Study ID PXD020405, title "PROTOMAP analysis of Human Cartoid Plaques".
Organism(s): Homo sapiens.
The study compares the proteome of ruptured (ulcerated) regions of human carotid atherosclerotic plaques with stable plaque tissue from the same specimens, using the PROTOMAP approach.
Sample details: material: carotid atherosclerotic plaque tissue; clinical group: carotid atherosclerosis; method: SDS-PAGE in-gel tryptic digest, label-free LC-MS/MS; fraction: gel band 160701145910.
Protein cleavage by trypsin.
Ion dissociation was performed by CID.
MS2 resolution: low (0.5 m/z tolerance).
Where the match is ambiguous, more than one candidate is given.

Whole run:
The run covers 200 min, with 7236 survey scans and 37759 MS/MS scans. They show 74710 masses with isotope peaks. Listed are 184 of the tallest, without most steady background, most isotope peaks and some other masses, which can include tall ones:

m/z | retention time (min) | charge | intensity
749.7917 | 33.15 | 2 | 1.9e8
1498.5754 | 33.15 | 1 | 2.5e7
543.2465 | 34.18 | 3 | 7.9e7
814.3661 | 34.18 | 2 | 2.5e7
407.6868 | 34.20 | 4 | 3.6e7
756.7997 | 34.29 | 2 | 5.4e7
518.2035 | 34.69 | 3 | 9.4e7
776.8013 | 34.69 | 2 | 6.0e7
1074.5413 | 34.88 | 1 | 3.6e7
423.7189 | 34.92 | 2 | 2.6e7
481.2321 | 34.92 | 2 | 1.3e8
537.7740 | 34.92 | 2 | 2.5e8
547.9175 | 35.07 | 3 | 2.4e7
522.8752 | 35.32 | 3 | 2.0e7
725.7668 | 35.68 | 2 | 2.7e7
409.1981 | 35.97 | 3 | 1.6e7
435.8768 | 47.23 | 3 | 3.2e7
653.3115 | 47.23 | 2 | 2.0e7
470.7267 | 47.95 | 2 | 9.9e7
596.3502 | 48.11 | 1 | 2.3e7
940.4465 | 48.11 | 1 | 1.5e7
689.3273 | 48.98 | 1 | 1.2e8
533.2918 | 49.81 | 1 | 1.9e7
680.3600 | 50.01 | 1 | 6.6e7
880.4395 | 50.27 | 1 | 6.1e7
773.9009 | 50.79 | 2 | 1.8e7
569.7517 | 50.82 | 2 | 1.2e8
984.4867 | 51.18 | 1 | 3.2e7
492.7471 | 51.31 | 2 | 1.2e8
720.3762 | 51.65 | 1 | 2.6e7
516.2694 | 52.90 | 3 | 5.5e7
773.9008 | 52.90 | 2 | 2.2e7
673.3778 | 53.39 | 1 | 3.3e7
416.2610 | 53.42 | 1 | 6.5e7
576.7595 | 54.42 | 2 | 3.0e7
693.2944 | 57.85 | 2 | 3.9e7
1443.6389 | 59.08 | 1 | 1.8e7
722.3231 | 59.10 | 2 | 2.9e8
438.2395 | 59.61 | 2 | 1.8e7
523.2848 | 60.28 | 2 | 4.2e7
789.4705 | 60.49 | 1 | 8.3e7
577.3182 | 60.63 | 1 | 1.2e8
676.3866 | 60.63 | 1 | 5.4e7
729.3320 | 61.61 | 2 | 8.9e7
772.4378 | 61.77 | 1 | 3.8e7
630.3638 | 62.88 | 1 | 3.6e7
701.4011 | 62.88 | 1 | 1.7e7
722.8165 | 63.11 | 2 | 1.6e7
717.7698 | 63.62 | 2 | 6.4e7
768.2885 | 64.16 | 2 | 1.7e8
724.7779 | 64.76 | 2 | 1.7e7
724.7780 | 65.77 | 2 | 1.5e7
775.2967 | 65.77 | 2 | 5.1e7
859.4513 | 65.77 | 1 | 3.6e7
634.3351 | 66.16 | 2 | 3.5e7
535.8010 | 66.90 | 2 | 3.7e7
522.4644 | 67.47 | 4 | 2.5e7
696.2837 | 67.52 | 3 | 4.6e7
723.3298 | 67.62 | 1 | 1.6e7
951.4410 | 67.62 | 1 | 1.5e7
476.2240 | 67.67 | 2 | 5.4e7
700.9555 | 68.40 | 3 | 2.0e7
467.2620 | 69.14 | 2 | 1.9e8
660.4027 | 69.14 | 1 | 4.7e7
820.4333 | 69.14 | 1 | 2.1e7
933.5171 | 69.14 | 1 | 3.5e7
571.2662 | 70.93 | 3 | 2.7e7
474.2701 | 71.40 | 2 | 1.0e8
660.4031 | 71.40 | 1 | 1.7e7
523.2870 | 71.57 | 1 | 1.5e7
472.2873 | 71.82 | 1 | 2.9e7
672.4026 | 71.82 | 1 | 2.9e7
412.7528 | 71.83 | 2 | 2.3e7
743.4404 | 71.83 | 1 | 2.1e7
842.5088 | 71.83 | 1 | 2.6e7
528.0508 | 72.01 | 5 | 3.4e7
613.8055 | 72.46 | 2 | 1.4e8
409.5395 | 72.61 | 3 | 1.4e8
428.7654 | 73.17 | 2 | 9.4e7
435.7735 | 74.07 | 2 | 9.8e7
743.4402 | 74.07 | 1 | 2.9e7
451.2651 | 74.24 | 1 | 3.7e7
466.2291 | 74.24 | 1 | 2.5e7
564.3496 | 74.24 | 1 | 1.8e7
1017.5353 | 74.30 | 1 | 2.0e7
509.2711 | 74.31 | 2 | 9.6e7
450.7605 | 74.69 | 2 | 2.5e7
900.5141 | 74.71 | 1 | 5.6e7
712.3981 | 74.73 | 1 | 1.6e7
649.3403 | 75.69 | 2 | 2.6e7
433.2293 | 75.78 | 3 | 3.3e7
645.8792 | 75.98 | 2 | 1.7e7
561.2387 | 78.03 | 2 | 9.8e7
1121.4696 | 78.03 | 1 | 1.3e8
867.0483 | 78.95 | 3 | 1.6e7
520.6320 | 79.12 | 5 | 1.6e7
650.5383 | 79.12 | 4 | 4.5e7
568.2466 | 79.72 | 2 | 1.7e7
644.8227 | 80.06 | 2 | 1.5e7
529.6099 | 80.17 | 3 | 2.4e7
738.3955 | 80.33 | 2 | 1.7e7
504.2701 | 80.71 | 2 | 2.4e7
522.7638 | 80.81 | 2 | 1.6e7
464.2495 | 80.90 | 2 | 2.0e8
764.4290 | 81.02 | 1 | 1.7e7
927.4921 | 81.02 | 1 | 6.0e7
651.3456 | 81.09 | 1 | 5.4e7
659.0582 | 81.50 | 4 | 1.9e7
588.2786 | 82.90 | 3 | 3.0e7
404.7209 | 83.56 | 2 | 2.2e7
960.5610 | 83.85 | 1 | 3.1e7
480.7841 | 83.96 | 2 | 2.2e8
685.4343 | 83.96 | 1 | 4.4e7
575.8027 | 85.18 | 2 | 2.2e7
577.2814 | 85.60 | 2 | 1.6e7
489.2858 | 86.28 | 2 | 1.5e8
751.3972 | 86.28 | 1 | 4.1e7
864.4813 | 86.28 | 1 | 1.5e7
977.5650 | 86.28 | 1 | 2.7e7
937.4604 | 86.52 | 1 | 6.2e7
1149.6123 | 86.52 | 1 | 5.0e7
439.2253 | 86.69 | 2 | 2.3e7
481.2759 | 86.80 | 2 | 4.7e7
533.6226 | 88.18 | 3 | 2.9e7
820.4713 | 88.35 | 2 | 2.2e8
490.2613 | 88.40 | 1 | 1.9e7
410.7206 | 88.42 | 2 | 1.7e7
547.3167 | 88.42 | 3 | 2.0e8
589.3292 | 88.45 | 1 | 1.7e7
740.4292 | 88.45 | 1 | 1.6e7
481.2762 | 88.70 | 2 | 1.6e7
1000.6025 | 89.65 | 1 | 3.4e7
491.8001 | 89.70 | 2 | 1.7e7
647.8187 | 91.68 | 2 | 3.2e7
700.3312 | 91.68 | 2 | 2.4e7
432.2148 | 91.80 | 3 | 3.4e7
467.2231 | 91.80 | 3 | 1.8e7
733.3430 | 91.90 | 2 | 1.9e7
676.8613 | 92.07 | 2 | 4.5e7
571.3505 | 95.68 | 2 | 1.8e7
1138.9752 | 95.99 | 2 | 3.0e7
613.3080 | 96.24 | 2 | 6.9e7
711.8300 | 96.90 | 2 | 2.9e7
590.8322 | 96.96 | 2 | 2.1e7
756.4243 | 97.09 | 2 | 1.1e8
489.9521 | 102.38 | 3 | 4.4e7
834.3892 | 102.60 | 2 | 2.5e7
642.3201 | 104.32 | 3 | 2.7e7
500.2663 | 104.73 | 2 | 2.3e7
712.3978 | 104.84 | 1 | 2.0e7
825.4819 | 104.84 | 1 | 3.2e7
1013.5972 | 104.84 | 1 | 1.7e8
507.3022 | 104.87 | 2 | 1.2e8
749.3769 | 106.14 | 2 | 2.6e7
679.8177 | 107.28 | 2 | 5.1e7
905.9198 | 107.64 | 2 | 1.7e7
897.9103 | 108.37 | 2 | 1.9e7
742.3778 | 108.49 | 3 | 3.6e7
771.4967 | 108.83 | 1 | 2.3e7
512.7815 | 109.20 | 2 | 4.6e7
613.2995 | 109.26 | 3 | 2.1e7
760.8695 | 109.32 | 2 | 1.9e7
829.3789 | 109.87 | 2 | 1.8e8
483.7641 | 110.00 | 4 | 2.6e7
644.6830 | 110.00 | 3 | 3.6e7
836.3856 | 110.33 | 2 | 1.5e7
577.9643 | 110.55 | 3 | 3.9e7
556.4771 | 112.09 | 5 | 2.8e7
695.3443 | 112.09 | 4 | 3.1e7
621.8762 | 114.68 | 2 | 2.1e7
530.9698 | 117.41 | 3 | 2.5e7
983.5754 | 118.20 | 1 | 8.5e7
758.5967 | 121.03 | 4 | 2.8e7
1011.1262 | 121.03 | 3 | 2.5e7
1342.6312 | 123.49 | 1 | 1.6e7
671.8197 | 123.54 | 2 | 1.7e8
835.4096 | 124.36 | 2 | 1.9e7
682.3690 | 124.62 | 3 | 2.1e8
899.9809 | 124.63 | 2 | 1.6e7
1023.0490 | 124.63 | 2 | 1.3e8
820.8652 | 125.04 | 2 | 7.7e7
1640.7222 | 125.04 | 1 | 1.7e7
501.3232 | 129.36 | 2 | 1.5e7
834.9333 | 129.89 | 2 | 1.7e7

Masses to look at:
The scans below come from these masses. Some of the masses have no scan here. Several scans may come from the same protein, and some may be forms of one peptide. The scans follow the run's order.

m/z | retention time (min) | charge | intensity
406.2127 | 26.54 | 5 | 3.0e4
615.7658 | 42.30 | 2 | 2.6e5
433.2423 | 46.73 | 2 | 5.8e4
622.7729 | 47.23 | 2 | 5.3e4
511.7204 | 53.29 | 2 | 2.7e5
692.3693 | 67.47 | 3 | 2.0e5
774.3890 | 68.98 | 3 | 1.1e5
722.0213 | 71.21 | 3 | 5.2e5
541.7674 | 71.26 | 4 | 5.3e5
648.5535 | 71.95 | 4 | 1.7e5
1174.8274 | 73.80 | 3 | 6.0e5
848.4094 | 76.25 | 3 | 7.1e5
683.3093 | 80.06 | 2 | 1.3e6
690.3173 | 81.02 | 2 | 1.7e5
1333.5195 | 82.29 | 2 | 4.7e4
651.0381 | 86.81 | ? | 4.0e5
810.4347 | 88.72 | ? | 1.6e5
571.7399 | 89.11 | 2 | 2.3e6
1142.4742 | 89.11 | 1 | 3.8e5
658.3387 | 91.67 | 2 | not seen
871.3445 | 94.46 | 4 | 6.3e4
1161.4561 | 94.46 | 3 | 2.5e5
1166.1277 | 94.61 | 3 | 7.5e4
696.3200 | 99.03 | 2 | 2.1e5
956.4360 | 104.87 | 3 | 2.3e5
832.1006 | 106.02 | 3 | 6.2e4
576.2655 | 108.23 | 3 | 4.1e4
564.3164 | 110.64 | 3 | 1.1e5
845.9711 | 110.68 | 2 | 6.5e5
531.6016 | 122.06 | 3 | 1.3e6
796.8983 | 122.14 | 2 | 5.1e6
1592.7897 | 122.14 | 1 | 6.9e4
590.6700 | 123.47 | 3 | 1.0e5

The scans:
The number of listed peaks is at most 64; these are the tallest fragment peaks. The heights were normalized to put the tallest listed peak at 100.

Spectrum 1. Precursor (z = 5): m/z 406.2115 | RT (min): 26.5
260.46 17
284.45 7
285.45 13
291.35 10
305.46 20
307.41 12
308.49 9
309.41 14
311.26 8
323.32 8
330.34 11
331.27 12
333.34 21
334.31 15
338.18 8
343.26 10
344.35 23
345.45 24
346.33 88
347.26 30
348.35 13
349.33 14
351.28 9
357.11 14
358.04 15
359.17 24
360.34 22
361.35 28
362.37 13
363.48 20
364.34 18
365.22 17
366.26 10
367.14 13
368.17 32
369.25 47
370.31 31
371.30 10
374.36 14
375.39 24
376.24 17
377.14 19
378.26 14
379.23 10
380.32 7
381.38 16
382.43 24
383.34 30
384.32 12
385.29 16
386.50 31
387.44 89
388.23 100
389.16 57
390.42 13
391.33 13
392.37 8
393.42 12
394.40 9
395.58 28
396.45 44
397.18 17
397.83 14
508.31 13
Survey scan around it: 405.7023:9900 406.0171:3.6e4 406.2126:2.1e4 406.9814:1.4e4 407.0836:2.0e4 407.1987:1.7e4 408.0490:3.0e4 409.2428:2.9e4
Peptide candidates: no peptide assigned

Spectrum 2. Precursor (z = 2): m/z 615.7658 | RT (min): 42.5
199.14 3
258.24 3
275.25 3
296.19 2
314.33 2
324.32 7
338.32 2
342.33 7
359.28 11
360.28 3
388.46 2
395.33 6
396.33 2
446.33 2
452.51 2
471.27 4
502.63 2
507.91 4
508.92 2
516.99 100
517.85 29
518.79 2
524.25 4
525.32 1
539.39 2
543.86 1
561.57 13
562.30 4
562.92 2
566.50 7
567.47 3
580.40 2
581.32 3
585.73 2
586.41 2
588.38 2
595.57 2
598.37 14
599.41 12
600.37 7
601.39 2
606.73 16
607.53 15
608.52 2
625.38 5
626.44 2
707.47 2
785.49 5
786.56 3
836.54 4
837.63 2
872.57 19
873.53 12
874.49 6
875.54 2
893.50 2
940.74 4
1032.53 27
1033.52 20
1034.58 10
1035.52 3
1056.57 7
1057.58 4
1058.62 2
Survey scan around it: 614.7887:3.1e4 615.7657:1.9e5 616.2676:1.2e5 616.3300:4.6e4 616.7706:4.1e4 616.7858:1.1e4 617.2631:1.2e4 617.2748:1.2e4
Peptide candidates:
1. VVC[Carbamidomethyl]SC[Carbamidomethyl]TEGYR (firm, 99%)
From: Coagulation factor IX (F9, P00740)
Fragment assignments:
- b2, 199.14
- y2, 338.32
- b3-NH3, 342.33
- b3, 359.28
- b3 13C, 360.28
- y3, 395.33
- y3 13C, 396.33
- b4, 446.33
- y8²⁺, 516.99
- y4, 524.25
- y4 13C, 525.32
- y9²⁺, 566.50
- b5-H2O, 588.38
- precursor-H2O²⁺, 606.73
- y5, 625.38
- y5 13C, 626.44
- b6, 707.47
- y6, 785.49
- y6 13C, 786.56
- b7, 836.54
- b7 13C, 837.63
- y7, 872.57
- y7 13C, 873.53
- b8, 893.50
- y8, 1032.53
- y8 13C, 1033.52
- b9, 1056.57
- b9 13C, 1057.58

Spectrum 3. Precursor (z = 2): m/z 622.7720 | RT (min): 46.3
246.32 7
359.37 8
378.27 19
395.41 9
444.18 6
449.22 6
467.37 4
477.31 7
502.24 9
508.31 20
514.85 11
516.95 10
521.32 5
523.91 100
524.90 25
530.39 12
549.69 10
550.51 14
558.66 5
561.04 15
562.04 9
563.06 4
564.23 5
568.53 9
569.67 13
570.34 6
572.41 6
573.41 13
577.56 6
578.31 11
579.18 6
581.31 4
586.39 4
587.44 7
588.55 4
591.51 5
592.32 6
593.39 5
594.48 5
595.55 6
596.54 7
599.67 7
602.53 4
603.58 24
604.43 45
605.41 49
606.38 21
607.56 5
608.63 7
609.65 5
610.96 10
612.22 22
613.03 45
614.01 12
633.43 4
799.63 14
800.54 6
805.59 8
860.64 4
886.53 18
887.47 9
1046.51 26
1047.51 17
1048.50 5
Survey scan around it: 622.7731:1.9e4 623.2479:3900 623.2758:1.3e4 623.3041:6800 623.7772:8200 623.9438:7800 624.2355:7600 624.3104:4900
Peptide candidates: unidentified

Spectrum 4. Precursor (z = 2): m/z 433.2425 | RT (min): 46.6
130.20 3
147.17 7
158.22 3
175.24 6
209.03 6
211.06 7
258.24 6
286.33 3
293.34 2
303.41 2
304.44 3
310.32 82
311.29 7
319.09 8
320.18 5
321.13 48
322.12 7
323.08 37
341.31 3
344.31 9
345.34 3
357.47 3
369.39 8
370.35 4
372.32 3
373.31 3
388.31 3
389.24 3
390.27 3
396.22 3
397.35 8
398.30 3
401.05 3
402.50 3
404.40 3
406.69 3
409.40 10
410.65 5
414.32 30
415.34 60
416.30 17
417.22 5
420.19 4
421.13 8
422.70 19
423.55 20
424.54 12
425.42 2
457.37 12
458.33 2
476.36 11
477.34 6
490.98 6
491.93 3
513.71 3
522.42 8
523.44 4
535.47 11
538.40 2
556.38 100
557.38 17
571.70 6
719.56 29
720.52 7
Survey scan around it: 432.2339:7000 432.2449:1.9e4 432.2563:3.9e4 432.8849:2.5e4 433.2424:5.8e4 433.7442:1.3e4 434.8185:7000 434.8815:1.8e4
Peptide candidates:
1. KSQLVYQ (fair, 80%)
2. something unlisted (speculative, 20%)
From: Galectin-3-binding protein (LGALS3BP, Q08380), if the peptide is right
Fragment assignments:
- y1-NH3, 130.20
- y1, 147.17
- y2, 310.32
- b3, 344.31
- y3, 409.40
- b4, 457.37
- b4 13C, 458.33
- y4, 522.42
- b5-H2O, 538.40
- b5, 556.38
- b5 13C, 557.38
- b6, 719.56

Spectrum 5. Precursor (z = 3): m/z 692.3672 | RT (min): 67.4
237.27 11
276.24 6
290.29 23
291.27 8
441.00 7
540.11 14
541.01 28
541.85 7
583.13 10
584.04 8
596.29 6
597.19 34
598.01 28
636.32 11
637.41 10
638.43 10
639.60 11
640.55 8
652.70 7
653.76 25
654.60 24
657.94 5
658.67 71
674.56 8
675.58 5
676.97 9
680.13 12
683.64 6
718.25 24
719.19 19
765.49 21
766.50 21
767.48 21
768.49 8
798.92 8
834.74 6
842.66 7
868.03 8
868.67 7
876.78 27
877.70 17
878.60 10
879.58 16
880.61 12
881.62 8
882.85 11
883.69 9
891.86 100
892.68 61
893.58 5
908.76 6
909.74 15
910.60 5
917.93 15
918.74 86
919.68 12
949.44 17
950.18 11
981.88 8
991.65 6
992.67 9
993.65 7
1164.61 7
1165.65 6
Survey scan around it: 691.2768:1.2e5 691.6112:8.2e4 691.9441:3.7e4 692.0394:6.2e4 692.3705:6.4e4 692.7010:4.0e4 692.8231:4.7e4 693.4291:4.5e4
Peptide candidates: unknown

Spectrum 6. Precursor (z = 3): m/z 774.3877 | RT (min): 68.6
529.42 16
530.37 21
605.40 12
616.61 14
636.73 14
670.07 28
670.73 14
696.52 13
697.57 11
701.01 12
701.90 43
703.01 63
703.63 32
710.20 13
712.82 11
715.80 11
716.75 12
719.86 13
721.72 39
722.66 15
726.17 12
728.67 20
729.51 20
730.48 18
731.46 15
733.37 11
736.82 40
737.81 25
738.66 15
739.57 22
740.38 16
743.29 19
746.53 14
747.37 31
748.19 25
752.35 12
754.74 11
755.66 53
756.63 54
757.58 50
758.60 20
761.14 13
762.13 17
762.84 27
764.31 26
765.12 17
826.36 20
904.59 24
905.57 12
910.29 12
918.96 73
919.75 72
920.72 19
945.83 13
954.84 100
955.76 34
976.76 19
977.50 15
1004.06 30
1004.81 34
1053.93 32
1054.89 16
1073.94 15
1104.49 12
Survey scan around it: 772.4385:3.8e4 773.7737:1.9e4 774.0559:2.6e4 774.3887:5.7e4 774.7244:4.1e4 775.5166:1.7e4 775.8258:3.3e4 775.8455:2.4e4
Peptide candidates:
1. ITVVAGEHN[Deamidated]IEETEHTEQKR (tentative, 55%)
2. ITVVAGEHNIEETEHTEQ[Deamidated]KR (speculative, 25%)
3. ITVVAGEHNIEETEHTEQKR via the M+1 peak (speculative, 15%)
From: Coagulation factor IX (F9, P00740)
Fragment assignments for the leading candidate:
- y18³⁺, 703.01
- y19³⁺, 736.82
- y13²⁺, 826.36
- y16²⁺, 954.84
- y17²⁺, 1004.81
- y18²⁺, 1053.93
- b19²⁺, 1073.94
- y19²⁺, 1104.49

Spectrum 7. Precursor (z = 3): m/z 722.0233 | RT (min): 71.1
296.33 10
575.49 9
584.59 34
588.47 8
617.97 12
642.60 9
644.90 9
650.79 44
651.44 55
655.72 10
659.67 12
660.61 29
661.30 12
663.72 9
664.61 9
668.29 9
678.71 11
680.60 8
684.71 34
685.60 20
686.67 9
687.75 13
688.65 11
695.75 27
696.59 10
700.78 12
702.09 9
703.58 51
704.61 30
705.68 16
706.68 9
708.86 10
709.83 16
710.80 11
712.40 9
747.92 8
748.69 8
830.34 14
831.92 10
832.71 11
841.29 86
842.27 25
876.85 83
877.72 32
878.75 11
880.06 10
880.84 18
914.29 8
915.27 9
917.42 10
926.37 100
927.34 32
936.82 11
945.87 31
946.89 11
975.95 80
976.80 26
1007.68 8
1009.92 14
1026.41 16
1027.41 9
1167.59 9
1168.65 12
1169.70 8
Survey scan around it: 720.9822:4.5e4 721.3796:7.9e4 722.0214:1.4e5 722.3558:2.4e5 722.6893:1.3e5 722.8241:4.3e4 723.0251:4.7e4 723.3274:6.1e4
Peptide candidates:
1. ITVVAGEHNIEETEHTEQK (firm, 99%)
From: Coagulation factor IX (F9, P00740)
Fragment assignments:
- y15³⁺, 584.59
- y16³⁺, 617.97
- y17³⁺, 650.79
- y18³⁺, 684.71
- y12²⁺, 747.92
- b15²⁺, 830.34
- y14²⁺, 841.29
- y15²⁺, 876.85
- b16²⁺, 880.84
- y16²⁺, 926.37
- b17²⁺, 945.87
- y17²⁺, 975.95
- b18²⁺, 1009.92
- y18²⁺, 1026.41

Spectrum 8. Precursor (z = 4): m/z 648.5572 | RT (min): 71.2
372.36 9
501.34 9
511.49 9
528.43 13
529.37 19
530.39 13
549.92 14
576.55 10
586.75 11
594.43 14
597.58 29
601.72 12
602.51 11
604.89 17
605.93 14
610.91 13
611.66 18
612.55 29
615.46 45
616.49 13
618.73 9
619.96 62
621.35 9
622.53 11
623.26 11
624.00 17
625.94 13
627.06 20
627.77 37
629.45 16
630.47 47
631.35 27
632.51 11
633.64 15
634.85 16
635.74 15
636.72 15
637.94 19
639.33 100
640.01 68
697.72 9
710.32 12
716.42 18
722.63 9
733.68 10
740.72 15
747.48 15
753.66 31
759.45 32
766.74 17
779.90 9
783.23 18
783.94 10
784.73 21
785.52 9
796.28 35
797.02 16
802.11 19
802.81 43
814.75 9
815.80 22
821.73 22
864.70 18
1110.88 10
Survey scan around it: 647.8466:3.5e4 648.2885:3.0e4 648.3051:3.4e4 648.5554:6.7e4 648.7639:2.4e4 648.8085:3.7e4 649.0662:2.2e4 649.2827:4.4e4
Peptide candidates: no peptide assigned

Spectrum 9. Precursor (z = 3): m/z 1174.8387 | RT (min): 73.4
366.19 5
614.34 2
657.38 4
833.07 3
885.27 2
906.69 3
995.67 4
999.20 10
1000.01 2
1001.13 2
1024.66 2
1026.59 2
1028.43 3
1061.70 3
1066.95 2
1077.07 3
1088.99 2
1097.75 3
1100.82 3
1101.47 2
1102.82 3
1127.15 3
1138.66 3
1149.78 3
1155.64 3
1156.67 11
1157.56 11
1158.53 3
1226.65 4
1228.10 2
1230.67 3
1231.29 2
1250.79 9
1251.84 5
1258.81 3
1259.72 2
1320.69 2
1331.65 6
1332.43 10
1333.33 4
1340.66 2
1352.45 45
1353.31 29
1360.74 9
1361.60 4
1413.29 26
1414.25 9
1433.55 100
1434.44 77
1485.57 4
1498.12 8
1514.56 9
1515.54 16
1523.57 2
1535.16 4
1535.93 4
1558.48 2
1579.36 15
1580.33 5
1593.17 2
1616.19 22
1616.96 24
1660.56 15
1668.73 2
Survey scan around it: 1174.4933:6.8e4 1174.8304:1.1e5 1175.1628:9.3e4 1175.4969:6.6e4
Peptide candidates:
1. DYFMPC[Carbamidomethyl]PGRGHGHRN[Deamidated]GTGHGNSTHHGPEYMR via the M+2 peak (speculative, 25%)
2. DYFMPC[Carbamidomethyl]PGRGHGHRNGTGHGNSTHHGPEYMR via the M+3 peak (speculative, 20%)
3. DYFMPC[Carbamidomethyl]PGRGHGHRNGTGHGN[Deamidated]STHHGPEYMR via the M+2 peak (speculative, 10%)
4. something unlisted (tentative, 45%)
From: Hemopexin (HPX, P02790), if the peptide is right
Fragment assignments for the leading candidate:
- y8, 1026.59
- b14, 1668.73

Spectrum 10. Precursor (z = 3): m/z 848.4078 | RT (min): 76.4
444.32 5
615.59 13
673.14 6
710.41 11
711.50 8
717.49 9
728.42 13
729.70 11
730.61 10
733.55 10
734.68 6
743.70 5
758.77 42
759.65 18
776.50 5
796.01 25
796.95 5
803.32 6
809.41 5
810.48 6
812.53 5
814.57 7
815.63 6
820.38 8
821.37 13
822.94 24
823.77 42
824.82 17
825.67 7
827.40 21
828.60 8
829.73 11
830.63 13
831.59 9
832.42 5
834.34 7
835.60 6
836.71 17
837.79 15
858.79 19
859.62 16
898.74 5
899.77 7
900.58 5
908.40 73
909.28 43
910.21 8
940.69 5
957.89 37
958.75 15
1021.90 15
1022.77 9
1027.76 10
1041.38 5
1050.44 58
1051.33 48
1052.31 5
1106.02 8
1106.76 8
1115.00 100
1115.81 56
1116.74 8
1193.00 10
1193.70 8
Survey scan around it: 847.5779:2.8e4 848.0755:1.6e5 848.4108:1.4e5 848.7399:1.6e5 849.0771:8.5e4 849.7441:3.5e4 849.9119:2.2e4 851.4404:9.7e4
Peptide candidates:
1. ASGVEGQVVAEGN[Deamidated]DGGGGAGRPSLGSEK (good, 85%)
2. something unlisted (speculative, 15%)
From: Coiled-coil domain-containing protein 80 (CCDC80, Q76M96)
Fragment assignments:
- b5, 444.32
- y14²⁺, 615.59
- y15²⁺, 673.14
- b8-H2O, 710.41
- y7, 717.49
- b8, 728.42
- y17²⁺, 758.77
- y26³⁺, 796.01
- b9-H2O, 809.41
- b9-NH3, 810.48
- y18²⁺, 823.77
- b9, 827.40
- b9 13C, 828.60
- y19²⁺, 858.79
- y20²⁺, 908.40
- y21²⁺, 957.89
- y22²⁺, 1021.90
- y23²⁺, 1050.44
- y24²⁺, 1115.00
- y26²⁺, 1193.00

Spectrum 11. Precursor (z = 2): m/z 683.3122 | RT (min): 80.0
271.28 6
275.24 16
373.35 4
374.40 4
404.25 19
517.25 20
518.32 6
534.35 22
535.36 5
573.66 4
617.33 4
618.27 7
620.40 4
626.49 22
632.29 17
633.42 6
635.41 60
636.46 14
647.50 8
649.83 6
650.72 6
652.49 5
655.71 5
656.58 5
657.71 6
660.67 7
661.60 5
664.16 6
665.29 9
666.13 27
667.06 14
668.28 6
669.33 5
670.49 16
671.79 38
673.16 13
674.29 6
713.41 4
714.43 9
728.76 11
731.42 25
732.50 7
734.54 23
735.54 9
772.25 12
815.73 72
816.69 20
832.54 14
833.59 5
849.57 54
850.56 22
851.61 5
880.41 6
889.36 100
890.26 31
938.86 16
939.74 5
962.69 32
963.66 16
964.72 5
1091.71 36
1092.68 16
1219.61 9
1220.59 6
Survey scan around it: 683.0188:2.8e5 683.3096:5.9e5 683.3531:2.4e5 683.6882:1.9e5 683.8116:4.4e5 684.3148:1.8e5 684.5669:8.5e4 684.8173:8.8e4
Peptide candidates:
1. NC[Carbamidomethyl]ELDVTC[Carbamidomethyl]NIK (firm, 99%)
From: Coagulation factor IX (F9, P00740)
Fragment assignments:
- b2, 275.24
- y3, 374.40
- b3, 404.25
- b4, 517.25
- b4 13C, 518.32
- y4, 534.35
- y4 13C, 535.36
- y10²⁺, 626.49
- b5, 632.29
- b5 13C, 633.42
- y5, 635.41
- y5 13C, 636.46
- b6-H2O, 713.41
- b6-NH3, 714.43
- b6, 731.42
- b6 13C, 732.50
- y6, 734.54
- y6 13C, 735.54
- b7 or y7-NH3, 832.54
- y7, 849.57
- y7 13C, 850.56
- y8, 962.69
- y8 13C, 963.66
- y9, 1091.71
- y9 13C, 1092.68
- b10, 1219.61
- b10 13C, 1220.59

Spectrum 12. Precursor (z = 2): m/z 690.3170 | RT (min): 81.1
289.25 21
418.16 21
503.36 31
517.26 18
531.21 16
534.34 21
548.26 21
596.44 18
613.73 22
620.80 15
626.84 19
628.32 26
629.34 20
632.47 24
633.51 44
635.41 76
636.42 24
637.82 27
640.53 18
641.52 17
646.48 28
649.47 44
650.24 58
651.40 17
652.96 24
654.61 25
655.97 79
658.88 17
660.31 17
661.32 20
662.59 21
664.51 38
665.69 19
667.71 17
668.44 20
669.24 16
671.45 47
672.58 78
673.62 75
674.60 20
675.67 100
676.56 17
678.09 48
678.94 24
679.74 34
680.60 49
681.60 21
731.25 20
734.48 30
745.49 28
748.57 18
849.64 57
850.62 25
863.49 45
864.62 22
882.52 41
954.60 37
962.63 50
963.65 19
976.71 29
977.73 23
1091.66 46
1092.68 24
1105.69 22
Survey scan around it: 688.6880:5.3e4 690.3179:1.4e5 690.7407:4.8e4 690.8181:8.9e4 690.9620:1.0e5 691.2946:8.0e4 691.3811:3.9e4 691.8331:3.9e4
Peptide candidates:
1. NC[Carbamidomethyl]ELDVTC[Propionamide]NIK (tentative, 40%)
2. something unlisted (tentative, 60%)
From: Coagulation factor IX (F9, P00740), if the peptide is right
Fragment assignments:
- b4, 517.26
- y4, 548.26
- b5 or y5-NH3, 632.47
- y10²⁺, 633.51
- y5, 649.47
- b6, 731.25
- y6, 748.57
- y7, 863.49
- y7 13C, 864.62
- y8, 976.71
- y8 13C, 977.73
- y9, 1105.69

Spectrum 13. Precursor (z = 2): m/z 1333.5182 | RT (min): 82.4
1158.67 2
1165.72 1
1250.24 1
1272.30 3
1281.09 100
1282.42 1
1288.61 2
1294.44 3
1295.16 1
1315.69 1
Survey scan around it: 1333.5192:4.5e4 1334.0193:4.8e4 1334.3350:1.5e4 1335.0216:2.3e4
Peptide candidates: unknown

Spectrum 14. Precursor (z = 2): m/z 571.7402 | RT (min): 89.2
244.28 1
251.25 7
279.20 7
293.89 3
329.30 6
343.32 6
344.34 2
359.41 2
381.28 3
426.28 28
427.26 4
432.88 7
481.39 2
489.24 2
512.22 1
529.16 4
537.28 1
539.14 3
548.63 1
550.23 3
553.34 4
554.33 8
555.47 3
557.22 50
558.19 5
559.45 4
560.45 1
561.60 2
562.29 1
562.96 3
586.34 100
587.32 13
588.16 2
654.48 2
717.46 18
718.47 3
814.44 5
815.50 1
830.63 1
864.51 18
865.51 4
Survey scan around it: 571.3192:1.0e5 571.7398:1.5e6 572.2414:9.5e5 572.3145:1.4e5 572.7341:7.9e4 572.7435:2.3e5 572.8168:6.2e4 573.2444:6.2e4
Peptide candidates:
1. DYFMPC[Carbamidomethyl]PGR (firm, 99%)
From: Hemopexin (HPX, P02790)
Fragment assignments:
- a2, 251.25
- b2, 279.20
- y5²⁺, 293.89
- y3, 329.30
- y6²⁺, 359.41
- b3, 426.28
- b3 13C, 427.26
- y7²⁺, 432.88
- b4, 557.22
- b4 13C, 558.19
- precursor-H2O²⁺, 562.96
- y5, 586.34
- y5 13C, 587.32
- y6, 717.46
- y6 13C, 718.47
- b6, 814.44
- b6 13C, 815.50
- y7, 864.51
- y7 13C, 865.51

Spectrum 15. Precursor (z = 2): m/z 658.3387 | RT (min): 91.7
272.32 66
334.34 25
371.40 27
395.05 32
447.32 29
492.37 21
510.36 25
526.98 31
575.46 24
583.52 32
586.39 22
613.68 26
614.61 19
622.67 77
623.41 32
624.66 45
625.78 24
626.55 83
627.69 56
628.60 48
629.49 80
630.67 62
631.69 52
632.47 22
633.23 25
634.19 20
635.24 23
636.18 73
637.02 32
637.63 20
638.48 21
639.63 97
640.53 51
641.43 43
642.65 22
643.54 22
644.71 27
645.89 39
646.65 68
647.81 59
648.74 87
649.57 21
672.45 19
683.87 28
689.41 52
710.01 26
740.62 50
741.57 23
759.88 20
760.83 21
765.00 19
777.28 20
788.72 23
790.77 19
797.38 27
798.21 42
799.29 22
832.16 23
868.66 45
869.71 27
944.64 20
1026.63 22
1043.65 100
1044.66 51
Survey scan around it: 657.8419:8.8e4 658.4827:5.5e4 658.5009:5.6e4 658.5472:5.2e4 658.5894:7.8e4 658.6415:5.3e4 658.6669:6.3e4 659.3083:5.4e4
Peptide candidates:
1. DFALQNPSAVPR via the M+1 peak (tentative, 60%)
2. something unlisted (tentative, 40%)
From: Insulin-like growth factor-binding protein complex acid labile subunit (IGFALS, P35858), if the peptide is right
Fragment assignments:
- y2, 272.32
- b3, 334.34
- y3, 371.40
- b4, 447.32
- y10²⁺, 526.98
- b5, 575.46
- y6, 626.55
- precursor-H2O²⁺, 648.74
- b6-NH3, 672.45
- b6, 689.41
- y7, 740.62
- y7 13C, 741.57
- y8, 868.66
- y8 13C, 869.71
- b9, 944.64
- b10-NH3, 1026.63
- b10, 1043.65
- b10 13C, 1044.66

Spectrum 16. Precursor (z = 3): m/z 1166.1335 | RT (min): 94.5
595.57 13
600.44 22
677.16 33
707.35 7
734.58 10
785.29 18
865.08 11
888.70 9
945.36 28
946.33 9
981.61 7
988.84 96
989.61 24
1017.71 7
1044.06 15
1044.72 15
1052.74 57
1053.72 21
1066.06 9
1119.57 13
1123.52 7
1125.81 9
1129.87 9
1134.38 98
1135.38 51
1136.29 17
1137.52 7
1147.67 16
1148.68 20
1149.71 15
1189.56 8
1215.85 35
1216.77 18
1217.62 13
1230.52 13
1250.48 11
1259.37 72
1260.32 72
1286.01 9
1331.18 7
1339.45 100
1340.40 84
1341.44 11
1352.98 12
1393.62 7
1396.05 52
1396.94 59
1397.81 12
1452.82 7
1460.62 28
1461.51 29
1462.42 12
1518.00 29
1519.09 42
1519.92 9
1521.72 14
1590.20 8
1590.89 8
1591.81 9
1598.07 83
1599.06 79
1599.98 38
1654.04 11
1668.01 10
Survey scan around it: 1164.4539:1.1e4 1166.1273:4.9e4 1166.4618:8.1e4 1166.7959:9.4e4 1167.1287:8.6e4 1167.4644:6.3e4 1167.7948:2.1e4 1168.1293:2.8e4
Peptide candidates:
1. C[Propionamide]QC[Carbamidomethyl]DELC[Carbamidomethyl]SYYQSC[Carbamidomethyl]C[Carbamidomethyl]TDYTAEC[Carbamidomethyl]KPQVTR (fair, 70%)
2. something unlisted (speculative, 30%)
From: Vitronectin (VTN, P04004), if the peptide is right
Fragment assignments:
- y10²⁺, 595.57
- y5, 600.44
- y11²⁺, 677.16
- b5, 707.35
- y12²⁺, 734.58
- y13²⁺, 785.29
- y14²⁺, 865.08
- y7, 888.70
- y15²⁺, 945.36
- y16²⁺, 988.84
- y8, 1017.71
- y17²⁺, 1052.74
- y18²⁺, 1134.38
- y10, 1189.56
- y19²⁺, 1215.85
- b9, 1230.52
- y20²⁺, 1259.37
- y21²⁺, 1339.45
- b10, 1393.62
- y22²⁺, 1396.05
- y24²⁺, 1518.00
- b11, 1521.72
- y25²⁺, 1598.07

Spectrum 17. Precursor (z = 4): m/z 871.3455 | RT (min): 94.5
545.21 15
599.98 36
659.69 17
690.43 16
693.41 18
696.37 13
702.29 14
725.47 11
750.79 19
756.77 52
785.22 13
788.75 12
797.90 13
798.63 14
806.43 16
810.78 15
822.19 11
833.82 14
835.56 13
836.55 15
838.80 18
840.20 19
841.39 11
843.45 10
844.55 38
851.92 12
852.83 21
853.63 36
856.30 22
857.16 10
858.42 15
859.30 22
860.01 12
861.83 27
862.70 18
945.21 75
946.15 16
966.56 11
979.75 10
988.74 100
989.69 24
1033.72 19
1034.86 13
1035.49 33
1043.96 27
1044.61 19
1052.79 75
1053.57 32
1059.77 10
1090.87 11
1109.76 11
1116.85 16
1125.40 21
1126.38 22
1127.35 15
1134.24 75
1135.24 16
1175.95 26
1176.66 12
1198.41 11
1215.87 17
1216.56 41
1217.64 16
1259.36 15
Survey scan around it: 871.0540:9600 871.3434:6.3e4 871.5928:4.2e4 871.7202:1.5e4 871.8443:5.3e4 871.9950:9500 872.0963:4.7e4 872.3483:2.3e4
Peptide candidates:
1. C[Carbamidomethyl]QC[Carbamidomethyl]DELC[Carbamidomethyl]SYYQSC[Carbamidomethyl]C[Carbamidomethyl]TDYTAEC[Carbamidomethyl]KPQVTR (good, 90%)
From: Vitronectin (VTN, P04004)
Fragment assignments:
- b5, 693.41
- y18³⁺, 756.77
- y13²⁺, 785.22
- b6, 806.43
- y15²⁺, 945.21
- b7, 966.56
- y16²⁺, 988.74
- b8-H2O, 1035.49
- y17²⁺, 1052.79
- y18²⁺, 1134.24
- y19²⁺, 1215.87
- b9, 1216.56
- b9 13C, 1217.64
- y20²⁺, 1259.36

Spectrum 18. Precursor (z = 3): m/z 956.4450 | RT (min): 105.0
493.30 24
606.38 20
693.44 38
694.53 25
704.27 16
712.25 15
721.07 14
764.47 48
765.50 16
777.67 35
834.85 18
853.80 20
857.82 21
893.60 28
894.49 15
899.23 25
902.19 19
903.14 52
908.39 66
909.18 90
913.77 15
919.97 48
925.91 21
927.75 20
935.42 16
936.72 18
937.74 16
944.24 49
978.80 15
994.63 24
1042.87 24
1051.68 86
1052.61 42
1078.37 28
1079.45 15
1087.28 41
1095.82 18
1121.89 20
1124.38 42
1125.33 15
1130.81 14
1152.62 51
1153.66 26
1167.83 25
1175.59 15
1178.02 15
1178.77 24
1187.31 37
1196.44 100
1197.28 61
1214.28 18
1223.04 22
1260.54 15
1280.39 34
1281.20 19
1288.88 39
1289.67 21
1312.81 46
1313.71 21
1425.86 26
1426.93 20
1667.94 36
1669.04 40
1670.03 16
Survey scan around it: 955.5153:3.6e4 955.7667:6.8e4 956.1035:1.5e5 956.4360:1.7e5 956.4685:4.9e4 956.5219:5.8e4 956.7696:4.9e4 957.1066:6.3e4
Peptide candidates:
1. AQGSGDQRAVGVADPEESSPNMIVYC[Carbamidomethyl]K via the M+2 peak (tentative, 40%)
2. something unlisted (tentative, 60%)
From: Regulator of G-protein signaling 6 (RGS6, P49758), if the peptide is right
Fragment assignments:
- y13²⁺, 777.67
- b17²⁺ or y14²⁺, 834.85
- y16²⁺, 919.97
- y7, 927.75
- y21²⁺, 1175.59
- b25²⁺, 1280.39
- b14, 1312.81
- b14 13C, 1313.71
- b17, 1667.94
- b17 13C, 1669.04

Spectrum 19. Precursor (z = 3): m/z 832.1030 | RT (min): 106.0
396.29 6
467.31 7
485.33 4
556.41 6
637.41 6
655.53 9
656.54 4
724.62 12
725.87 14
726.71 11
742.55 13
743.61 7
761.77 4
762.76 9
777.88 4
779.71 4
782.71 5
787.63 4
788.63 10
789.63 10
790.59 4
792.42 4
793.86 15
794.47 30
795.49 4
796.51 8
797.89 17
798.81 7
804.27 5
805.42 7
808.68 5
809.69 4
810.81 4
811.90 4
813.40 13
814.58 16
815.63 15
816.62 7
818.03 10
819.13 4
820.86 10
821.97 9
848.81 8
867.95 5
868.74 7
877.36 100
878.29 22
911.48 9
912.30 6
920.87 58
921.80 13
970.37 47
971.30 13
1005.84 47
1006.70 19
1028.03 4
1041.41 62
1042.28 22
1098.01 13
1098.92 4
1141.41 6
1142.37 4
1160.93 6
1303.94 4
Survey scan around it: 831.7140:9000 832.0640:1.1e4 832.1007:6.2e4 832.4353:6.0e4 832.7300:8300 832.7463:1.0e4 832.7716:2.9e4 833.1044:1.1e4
Peptide candidates:
1. AAASLAAVSGTAAASLGSAQPTDLGAHK (good, 90%)
From: Interferon regulatory factor 2-binding protein 2 (IRF2BP2, Q7Z5L9)
Fragment assignments:
- y16²⁺, 762.76
- y17²⁺, 797.89
- y18²⁺, 848.81
- b21²⁺ or y19²⁺, 877.36
- y20-H2O²⁺, 911.48
- y20²⁺, 920.87
- y21²⁺, 970.37
- y22²⁺, 1005.84
- y23²⁺, 1041.41
- y24²⁺, 1098.01

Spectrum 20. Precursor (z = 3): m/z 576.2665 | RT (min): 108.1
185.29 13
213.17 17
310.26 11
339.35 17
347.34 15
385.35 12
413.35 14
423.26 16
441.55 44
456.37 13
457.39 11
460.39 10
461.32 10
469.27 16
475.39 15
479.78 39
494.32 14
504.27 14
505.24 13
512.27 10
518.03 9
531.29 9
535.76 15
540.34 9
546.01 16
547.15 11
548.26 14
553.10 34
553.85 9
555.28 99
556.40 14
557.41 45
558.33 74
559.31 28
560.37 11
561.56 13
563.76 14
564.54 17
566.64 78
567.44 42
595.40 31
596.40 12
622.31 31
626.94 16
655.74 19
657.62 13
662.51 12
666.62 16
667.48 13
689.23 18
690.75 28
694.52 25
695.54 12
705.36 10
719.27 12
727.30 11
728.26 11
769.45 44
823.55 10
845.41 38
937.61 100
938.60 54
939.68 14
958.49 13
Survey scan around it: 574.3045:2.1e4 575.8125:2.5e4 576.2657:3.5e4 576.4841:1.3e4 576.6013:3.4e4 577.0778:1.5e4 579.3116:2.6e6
Peptide candidates:
1. GE[Methyl]C[Carbamidomethyl]QAEGVLFFQGDR (tentative, 60%)
2. GEC[Carbamidomethyl]QAE[Methyl]GVLFFQGDR (speculative, 25%)
3. something unlisted (speculative, 15%)
From: Hemopexin (HPX, P02790)
Fragment assignments for the leading candidate:
- y3, 347.34
- y6²⁺, 385.35
- b8²⁺, 423.26
- y7²⁺, 441.55
- y4, 475.39
- b9²⁺, 479.78
- b10²⁺, 553.10
- y5, 622.31
- b11²⁺, 626.94
- b6, 689.23
- b13²⁺, 719.27
- y6, 769.45
- b8, 845.41
- b9, 958.49

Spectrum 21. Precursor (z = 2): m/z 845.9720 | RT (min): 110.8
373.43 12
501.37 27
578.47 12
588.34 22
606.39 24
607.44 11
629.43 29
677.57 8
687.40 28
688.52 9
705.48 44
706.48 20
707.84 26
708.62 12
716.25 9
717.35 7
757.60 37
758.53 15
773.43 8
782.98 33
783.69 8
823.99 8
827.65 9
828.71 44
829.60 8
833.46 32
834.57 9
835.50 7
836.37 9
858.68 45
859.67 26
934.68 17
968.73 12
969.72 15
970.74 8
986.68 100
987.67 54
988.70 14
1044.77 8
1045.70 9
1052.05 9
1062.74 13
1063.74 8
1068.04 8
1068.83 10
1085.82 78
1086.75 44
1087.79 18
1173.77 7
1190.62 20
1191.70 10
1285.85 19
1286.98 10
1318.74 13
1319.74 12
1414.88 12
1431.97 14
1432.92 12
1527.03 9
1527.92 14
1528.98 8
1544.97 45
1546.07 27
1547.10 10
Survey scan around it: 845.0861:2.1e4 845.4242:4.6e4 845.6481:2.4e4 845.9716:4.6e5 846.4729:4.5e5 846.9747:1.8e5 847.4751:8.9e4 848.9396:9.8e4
Peptide candidates:
1. YLESLVQTQQQLIK (firm, 99%)
From: Sorting nexin-2 (SNX2, O60749)
Fragment assignments:
- y3, 373.43
- y4, 501.37
- a5, 578.47
- b5-H2O, 588.34
- b5, 606.39
- b5 13C, 607.44
- y5, 629.43
- a6, 677.57
- b6-H2O, 687.40
- b6-H2O 13C, 688.52
- b6, 705.48
- b6 13C, 706.48
- y6, 757.60
- y6 13C, 758.53
- b7, 833.46
- b7 13C, 834.57
- y7, 858.68
- y7 13C, 859.67
- b8, 934.68
- y8-H2O, 968.73
- y8-NH3, 969.72
- y8-NH3 13C, 970.74
- y8, 986.68
- y8 13C, 987.67
- b9-H2O, 1044.77
- b9-NH3, 1045.70
- b9, 1062.74
- b9 13C, 1063.74
- y9, 1085.82
- y9 13C, 1086.75
- b10-NH3, 1173.77
- b10, 1190.62
- b10 13C, 1191.70
- y11, 1285.85
- y11 13C, 1286.98
- b11, 1318.74
- b11 13C, 1319.74
- y12, 1414.88
- b12, 1431.97
- b12 13C, 1432.92
- b13-H2O, 1527.03
- y13 or b13-NH3, 1527.92
- b13, 1544.97
- b13 13C, 1546.07

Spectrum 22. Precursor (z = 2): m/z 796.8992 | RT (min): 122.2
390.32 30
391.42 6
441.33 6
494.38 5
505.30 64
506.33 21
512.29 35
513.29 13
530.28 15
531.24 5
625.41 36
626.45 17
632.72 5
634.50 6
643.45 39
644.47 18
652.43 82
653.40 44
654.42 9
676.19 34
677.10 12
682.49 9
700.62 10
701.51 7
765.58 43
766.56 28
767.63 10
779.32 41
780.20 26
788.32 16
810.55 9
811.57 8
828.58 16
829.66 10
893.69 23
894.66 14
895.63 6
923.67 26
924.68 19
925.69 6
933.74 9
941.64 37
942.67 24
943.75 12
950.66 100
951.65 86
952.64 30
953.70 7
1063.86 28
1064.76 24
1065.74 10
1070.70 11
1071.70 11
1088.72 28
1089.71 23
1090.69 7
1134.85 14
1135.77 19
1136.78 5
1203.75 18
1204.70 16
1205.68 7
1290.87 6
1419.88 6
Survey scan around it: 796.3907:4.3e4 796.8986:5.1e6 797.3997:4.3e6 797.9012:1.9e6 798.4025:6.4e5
Peptide candidates:
1. ELSEALGQIFDSQR (firm, 99%)
From: Galectin-3-binding protein (LGALS3BP, Q08380)
Fragment assignments:
- y3, 390.32
- y3 13C, 391.42
- b4-H2O, 441.33
- y4, 505.30
- y4 13C, 506.33
- b5-H2O, 512.29
- b5-H2O 13C, 513.29
- b5, 530.28
- b5 13C, 531.24
- b6-H2O, 625.41
- b6-H2O 13C, 626.45
- y11²⁺, 632.72
- y5-H2O, 634.50
- b6, 643.45
- b6 13C, 644.47
- y5, 652.43
- y5 13C, 653.40
- y12²⁺, 676.19
- b7-H2O, 682.49
- b7, 700.62
- y6, 765.58
- precursor-H2O²⁺, 788.32
- b8-H2O, 810.55
- b8, 828.58
- b8 13C, 829.66
- y7, 893.69
- y7 13C, 894.66
- b9-H2O, 923.67
- b9-H2O 13C, 924.68
- b9, 941.64
- b9 13C, 942.67
- y8, 950.66
- b10-H2O, 1070.70
- b10, 1088.72
- b10 13C, 1089.71
- y10, 1134.85
- b11, 1203.75
- b11 13C, 1204.70
- b12, 1290.87

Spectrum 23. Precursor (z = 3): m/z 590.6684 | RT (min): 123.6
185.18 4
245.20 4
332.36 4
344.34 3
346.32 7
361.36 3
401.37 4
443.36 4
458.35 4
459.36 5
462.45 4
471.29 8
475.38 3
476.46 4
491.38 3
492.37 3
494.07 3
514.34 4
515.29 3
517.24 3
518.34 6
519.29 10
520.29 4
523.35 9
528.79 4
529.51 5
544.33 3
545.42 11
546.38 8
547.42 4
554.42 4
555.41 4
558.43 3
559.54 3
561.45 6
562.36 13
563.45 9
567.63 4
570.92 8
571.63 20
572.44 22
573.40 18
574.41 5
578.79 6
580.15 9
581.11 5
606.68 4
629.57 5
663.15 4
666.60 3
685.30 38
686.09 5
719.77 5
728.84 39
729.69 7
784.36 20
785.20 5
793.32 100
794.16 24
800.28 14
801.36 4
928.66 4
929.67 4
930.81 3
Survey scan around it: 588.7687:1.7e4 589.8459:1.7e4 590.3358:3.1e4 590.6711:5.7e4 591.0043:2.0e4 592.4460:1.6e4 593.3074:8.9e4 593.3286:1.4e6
Peptide candidates:
1. ALESPERPFLAILGGAK via the M+1 peak (tentative, 50%)
2. ALESPER[Deamidated]PFLAILGGAK (speculative, 20%)
3. something unlisted (speculative, 30%)
From: Phosphoglycerate kinase 1 (PGK1, P00558), if the peptide is right
Fragment assignments for the leading candidate:
- b2, 185.18
- b9²⁺, 514.34
- y6, 558.43
- b10²⁺, 570.92
- y11²⁺, 571.63
- y13²⁺, 685.30
- y14²⁺, 728.84
- y15-H2O²⁺ or y15-NH3²⁺, 784.36
- y15²⁺, 793.32

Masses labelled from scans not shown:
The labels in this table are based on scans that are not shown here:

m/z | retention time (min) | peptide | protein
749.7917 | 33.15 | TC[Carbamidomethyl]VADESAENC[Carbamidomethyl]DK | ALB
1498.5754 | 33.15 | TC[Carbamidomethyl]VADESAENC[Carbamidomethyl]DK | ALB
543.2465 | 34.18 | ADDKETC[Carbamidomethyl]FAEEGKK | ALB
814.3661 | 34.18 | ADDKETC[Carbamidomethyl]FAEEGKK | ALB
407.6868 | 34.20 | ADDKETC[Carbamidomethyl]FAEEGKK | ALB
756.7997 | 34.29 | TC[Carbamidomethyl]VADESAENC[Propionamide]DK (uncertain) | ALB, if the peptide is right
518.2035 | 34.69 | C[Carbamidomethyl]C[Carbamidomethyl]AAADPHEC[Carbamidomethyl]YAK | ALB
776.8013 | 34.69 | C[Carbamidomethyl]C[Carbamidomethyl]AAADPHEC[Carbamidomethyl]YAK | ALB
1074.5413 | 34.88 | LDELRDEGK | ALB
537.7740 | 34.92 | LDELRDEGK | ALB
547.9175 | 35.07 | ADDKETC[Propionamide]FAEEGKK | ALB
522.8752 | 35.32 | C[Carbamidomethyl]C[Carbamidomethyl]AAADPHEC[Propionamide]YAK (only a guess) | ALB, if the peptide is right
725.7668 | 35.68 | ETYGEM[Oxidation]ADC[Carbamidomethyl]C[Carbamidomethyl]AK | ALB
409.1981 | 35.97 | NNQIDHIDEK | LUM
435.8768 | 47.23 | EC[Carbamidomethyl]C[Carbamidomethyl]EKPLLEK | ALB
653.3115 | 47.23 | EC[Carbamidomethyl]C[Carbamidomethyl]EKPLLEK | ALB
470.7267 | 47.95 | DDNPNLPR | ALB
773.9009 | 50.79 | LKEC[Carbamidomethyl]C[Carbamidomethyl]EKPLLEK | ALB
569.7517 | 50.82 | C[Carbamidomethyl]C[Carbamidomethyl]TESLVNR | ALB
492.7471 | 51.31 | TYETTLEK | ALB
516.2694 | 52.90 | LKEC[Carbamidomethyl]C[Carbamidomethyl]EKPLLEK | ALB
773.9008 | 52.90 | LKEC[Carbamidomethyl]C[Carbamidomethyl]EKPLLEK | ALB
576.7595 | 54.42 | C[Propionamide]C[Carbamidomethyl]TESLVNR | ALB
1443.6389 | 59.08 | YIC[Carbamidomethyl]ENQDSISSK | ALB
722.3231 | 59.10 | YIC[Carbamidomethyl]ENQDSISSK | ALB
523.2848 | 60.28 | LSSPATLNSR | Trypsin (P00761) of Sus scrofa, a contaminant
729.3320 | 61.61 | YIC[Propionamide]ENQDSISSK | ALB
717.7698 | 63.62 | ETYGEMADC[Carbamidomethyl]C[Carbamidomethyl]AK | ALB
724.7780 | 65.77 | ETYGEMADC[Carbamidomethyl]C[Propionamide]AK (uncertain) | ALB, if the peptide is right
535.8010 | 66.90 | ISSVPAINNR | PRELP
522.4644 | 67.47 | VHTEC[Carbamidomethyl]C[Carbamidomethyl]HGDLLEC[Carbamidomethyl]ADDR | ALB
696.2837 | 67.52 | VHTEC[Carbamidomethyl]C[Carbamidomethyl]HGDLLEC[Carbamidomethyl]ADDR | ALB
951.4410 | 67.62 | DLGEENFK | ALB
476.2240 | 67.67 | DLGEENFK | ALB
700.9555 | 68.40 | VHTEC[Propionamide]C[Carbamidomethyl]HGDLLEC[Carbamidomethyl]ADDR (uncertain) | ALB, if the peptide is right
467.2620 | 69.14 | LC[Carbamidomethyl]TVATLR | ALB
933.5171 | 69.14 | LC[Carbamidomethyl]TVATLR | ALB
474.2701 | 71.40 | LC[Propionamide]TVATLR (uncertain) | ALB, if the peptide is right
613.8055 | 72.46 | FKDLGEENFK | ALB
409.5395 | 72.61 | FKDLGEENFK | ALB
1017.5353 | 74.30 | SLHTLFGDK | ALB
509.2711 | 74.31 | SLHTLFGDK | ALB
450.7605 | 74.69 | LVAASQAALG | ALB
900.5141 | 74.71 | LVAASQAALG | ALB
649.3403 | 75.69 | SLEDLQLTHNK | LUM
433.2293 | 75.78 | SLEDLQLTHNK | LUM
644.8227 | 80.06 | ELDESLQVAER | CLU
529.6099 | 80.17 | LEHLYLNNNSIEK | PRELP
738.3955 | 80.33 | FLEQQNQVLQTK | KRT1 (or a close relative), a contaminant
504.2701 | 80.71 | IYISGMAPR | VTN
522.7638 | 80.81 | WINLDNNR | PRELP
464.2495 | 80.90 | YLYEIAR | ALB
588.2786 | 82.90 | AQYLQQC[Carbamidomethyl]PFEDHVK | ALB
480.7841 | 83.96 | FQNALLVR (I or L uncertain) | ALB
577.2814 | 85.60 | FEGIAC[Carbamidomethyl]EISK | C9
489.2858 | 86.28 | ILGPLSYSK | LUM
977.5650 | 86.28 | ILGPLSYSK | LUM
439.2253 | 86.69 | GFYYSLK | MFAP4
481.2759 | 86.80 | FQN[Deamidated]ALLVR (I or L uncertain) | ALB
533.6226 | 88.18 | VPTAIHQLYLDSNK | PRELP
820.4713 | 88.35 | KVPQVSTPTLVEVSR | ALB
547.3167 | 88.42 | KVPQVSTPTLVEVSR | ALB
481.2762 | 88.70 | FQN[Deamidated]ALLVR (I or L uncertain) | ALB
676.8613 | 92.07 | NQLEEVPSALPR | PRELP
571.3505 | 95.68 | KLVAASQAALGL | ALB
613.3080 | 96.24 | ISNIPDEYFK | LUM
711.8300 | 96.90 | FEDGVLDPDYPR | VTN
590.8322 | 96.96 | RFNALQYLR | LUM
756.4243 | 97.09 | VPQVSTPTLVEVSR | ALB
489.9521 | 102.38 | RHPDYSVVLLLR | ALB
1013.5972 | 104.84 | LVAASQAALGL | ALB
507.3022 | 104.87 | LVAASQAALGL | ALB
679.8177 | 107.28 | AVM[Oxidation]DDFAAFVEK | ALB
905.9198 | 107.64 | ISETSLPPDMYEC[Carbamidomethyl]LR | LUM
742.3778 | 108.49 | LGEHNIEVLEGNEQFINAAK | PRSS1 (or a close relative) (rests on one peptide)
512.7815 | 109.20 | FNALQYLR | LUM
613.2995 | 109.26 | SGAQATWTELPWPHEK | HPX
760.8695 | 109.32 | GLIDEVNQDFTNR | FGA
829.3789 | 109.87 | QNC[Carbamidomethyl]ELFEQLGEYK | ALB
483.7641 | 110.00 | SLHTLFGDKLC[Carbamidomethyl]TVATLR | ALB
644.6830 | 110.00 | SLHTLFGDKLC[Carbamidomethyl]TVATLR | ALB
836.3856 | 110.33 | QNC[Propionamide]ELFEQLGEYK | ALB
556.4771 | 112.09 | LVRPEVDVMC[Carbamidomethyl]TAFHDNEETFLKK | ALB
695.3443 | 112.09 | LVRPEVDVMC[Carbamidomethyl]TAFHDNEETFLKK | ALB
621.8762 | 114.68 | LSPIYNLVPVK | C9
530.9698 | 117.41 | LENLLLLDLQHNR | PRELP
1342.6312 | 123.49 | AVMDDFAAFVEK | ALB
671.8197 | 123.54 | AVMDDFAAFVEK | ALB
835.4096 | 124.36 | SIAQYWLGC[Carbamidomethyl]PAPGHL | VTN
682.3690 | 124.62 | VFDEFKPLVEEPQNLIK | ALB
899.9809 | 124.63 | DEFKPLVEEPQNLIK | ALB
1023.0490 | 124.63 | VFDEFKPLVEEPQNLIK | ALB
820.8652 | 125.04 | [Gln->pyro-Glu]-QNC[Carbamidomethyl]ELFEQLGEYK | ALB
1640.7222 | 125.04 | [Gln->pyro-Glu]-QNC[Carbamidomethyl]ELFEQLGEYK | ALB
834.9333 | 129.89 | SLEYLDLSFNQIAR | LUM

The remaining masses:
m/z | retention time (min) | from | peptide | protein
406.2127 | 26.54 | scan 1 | unknown | -
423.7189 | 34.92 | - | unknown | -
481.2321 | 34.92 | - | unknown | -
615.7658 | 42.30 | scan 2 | VVC[Carbamidomethyl]SC[Carbamidomethyl]TEGYR | F9
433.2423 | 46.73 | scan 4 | KSQLVYQ (uncertain) | LGALS3BP, if the peptide is right
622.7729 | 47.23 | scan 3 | unknown | -
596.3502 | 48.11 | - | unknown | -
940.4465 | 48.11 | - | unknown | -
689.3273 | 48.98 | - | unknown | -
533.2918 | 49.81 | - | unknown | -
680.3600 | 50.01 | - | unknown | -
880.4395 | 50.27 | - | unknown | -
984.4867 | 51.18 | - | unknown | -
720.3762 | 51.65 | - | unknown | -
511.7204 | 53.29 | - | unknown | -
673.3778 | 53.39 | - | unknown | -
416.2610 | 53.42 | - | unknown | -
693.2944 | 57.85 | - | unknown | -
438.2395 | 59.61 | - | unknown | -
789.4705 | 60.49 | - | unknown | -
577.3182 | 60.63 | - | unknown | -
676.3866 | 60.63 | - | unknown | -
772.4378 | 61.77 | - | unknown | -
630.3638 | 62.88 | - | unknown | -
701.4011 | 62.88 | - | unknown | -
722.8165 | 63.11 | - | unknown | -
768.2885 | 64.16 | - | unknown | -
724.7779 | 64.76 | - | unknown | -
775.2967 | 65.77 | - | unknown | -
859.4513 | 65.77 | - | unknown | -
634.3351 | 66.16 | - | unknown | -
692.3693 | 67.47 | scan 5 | unknown | -
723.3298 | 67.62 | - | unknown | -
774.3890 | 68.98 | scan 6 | ITVVAGEHN[Deamidated]IEETEHTEQKR (modification uncertain) | F9
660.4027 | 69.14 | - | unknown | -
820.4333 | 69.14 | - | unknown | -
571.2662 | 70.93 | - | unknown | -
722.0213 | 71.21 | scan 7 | ITVVAGEHNIEETEHTEQK | F9
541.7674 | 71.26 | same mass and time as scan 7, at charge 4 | ITVVAGEHNIEETEHTEQK | F9
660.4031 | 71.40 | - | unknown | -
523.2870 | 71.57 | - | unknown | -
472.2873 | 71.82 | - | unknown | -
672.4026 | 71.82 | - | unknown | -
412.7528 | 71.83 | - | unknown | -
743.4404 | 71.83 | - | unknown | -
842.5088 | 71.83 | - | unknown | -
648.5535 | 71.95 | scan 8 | unknown | -
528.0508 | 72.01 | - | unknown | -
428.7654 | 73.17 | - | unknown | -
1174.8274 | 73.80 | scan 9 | DYFMPC[Carbamidomethyl]PGRGHGHRN[Deamidated]GTGHGNSTHHGPEYMR via the M+2 peak (only a guess) | HPX, if the peptide is right
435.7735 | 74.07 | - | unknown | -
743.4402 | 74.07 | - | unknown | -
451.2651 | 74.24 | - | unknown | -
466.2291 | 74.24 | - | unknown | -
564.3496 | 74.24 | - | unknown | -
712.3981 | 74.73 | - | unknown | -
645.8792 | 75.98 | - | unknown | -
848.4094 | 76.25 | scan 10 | ASGVEGQVVAEGN[Deamidated]DGGGGAGRPSLGSEK | CCDC80
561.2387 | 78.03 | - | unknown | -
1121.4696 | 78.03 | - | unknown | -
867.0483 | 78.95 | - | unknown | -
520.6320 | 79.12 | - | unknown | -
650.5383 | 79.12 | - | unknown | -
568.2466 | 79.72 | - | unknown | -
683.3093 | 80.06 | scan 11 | NC[Carbamidomethyl]ELDVTC[Carbamidomethyl]NIK | F9
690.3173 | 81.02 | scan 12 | NC[Carbamidomethyl]ELDVTC[Propionamide]NIK (only a guess) | F9, if the peptide is right
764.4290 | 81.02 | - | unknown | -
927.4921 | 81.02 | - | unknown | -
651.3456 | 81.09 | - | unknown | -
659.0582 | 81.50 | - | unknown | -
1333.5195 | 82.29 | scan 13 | unknown | -
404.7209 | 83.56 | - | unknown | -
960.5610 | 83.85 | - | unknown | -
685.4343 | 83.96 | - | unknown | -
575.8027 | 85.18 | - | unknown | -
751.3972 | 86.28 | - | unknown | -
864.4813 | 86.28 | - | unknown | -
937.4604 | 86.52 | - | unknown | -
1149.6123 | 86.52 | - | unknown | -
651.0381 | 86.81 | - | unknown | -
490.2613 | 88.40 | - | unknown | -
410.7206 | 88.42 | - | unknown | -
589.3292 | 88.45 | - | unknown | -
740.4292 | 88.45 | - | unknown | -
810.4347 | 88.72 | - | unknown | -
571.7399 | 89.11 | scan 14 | DYFMPC[Carbamidomethyl]PGR | HPX
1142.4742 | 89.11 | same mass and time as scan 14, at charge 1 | DYFMPC[Carbamidomethyl]PGR | HPX
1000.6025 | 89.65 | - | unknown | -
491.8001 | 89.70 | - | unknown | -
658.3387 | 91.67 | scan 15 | DFALQNPSAVPR via the M+1 peak (uncertain) | IGFALS, if the peptide is right
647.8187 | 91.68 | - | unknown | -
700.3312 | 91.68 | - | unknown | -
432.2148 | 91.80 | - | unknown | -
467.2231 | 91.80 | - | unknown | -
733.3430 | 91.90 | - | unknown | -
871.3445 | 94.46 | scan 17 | C[Carbamidomethyl]QC[Carbamidomethyl]DELC[Carbamidomethyl]SYYQSC[Carbamidomethyl]C[Carbamidomethyl]TDYTAEC[Carbamidomethyl]KPQVTR | VTN
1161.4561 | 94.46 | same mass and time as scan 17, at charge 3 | C[Carbamidomethyl]QC[Carbamidomethyl]DELC[Carbamidomethyl]SYYQSC[Carbamidomethyl]C[Carbamidomethyl]TDYTAEC[Carbamidomethyl]KPQVTR | VTN
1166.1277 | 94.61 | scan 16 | C[Propionamide]QC[Carbamidomethyl]DELC[Carbamidomethyl]SYYQSC[Carbamidomethyl]C[Carbamidomethyl]TDYTAEC[Carbamidomethyl]KPQVTR (uncertain) | VTN, if the peptide is right
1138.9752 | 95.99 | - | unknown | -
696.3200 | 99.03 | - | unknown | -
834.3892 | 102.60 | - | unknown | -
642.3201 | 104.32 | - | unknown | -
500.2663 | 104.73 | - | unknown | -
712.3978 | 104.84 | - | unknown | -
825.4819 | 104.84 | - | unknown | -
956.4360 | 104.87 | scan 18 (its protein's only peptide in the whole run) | AQGSGDQRAVGVADPEESSPNMIVYC[Carbamidomethyl]K via the M+2 peak (only a guess) | RGS6, if the peptide is right (rests on one peptide)
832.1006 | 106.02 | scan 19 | AAASLAAVSGTAAASLGSAQPTDLGAHK | IRF2BP2
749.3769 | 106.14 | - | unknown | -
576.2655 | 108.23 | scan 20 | GE[Methyl]C[Carbamidomethyl]QAEGVLFFQGDR (site uncertain) | HPX
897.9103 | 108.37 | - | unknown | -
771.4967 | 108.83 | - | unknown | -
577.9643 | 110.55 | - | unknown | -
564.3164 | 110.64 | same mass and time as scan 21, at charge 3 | YLESLVQTQQQLIK | SNX2
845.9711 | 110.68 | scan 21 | YLESLVQTQQQLIK | SNX2
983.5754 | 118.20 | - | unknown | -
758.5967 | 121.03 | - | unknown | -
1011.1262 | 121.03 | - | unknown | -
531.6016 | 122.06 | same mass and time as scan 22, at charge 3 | ELSEALGQIFDSQR | LGALS3BP
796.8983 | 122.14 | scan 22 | ELSEALGQIFDSQR | LGALS3BP
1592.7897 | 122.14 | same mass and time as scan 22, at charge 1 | ELSEALGQIFDSQR | LGALS3BP
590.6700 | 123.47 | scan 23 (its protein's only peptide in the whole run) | ALESPERPFLAILGGAK via the M+1 peak (uncertain) | PGK1, if the peptide is right (rests on one peptide)
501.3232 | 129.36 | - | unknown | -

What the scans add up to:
- Scans 2, 6, 7 and 11: 4 peptides of Coagulation factor IX (F9, P00740). These scans cover residues 127-137, 153-162 and 275-294 of its 461 residues. Scan 12 may belong here too.
- Scans 14 and 20: 2 peptides of Hemopexin (HPX, P02790). These scans cover residues 152-166 and 226-234 of its 462 residues. Scan 9 may belong here too.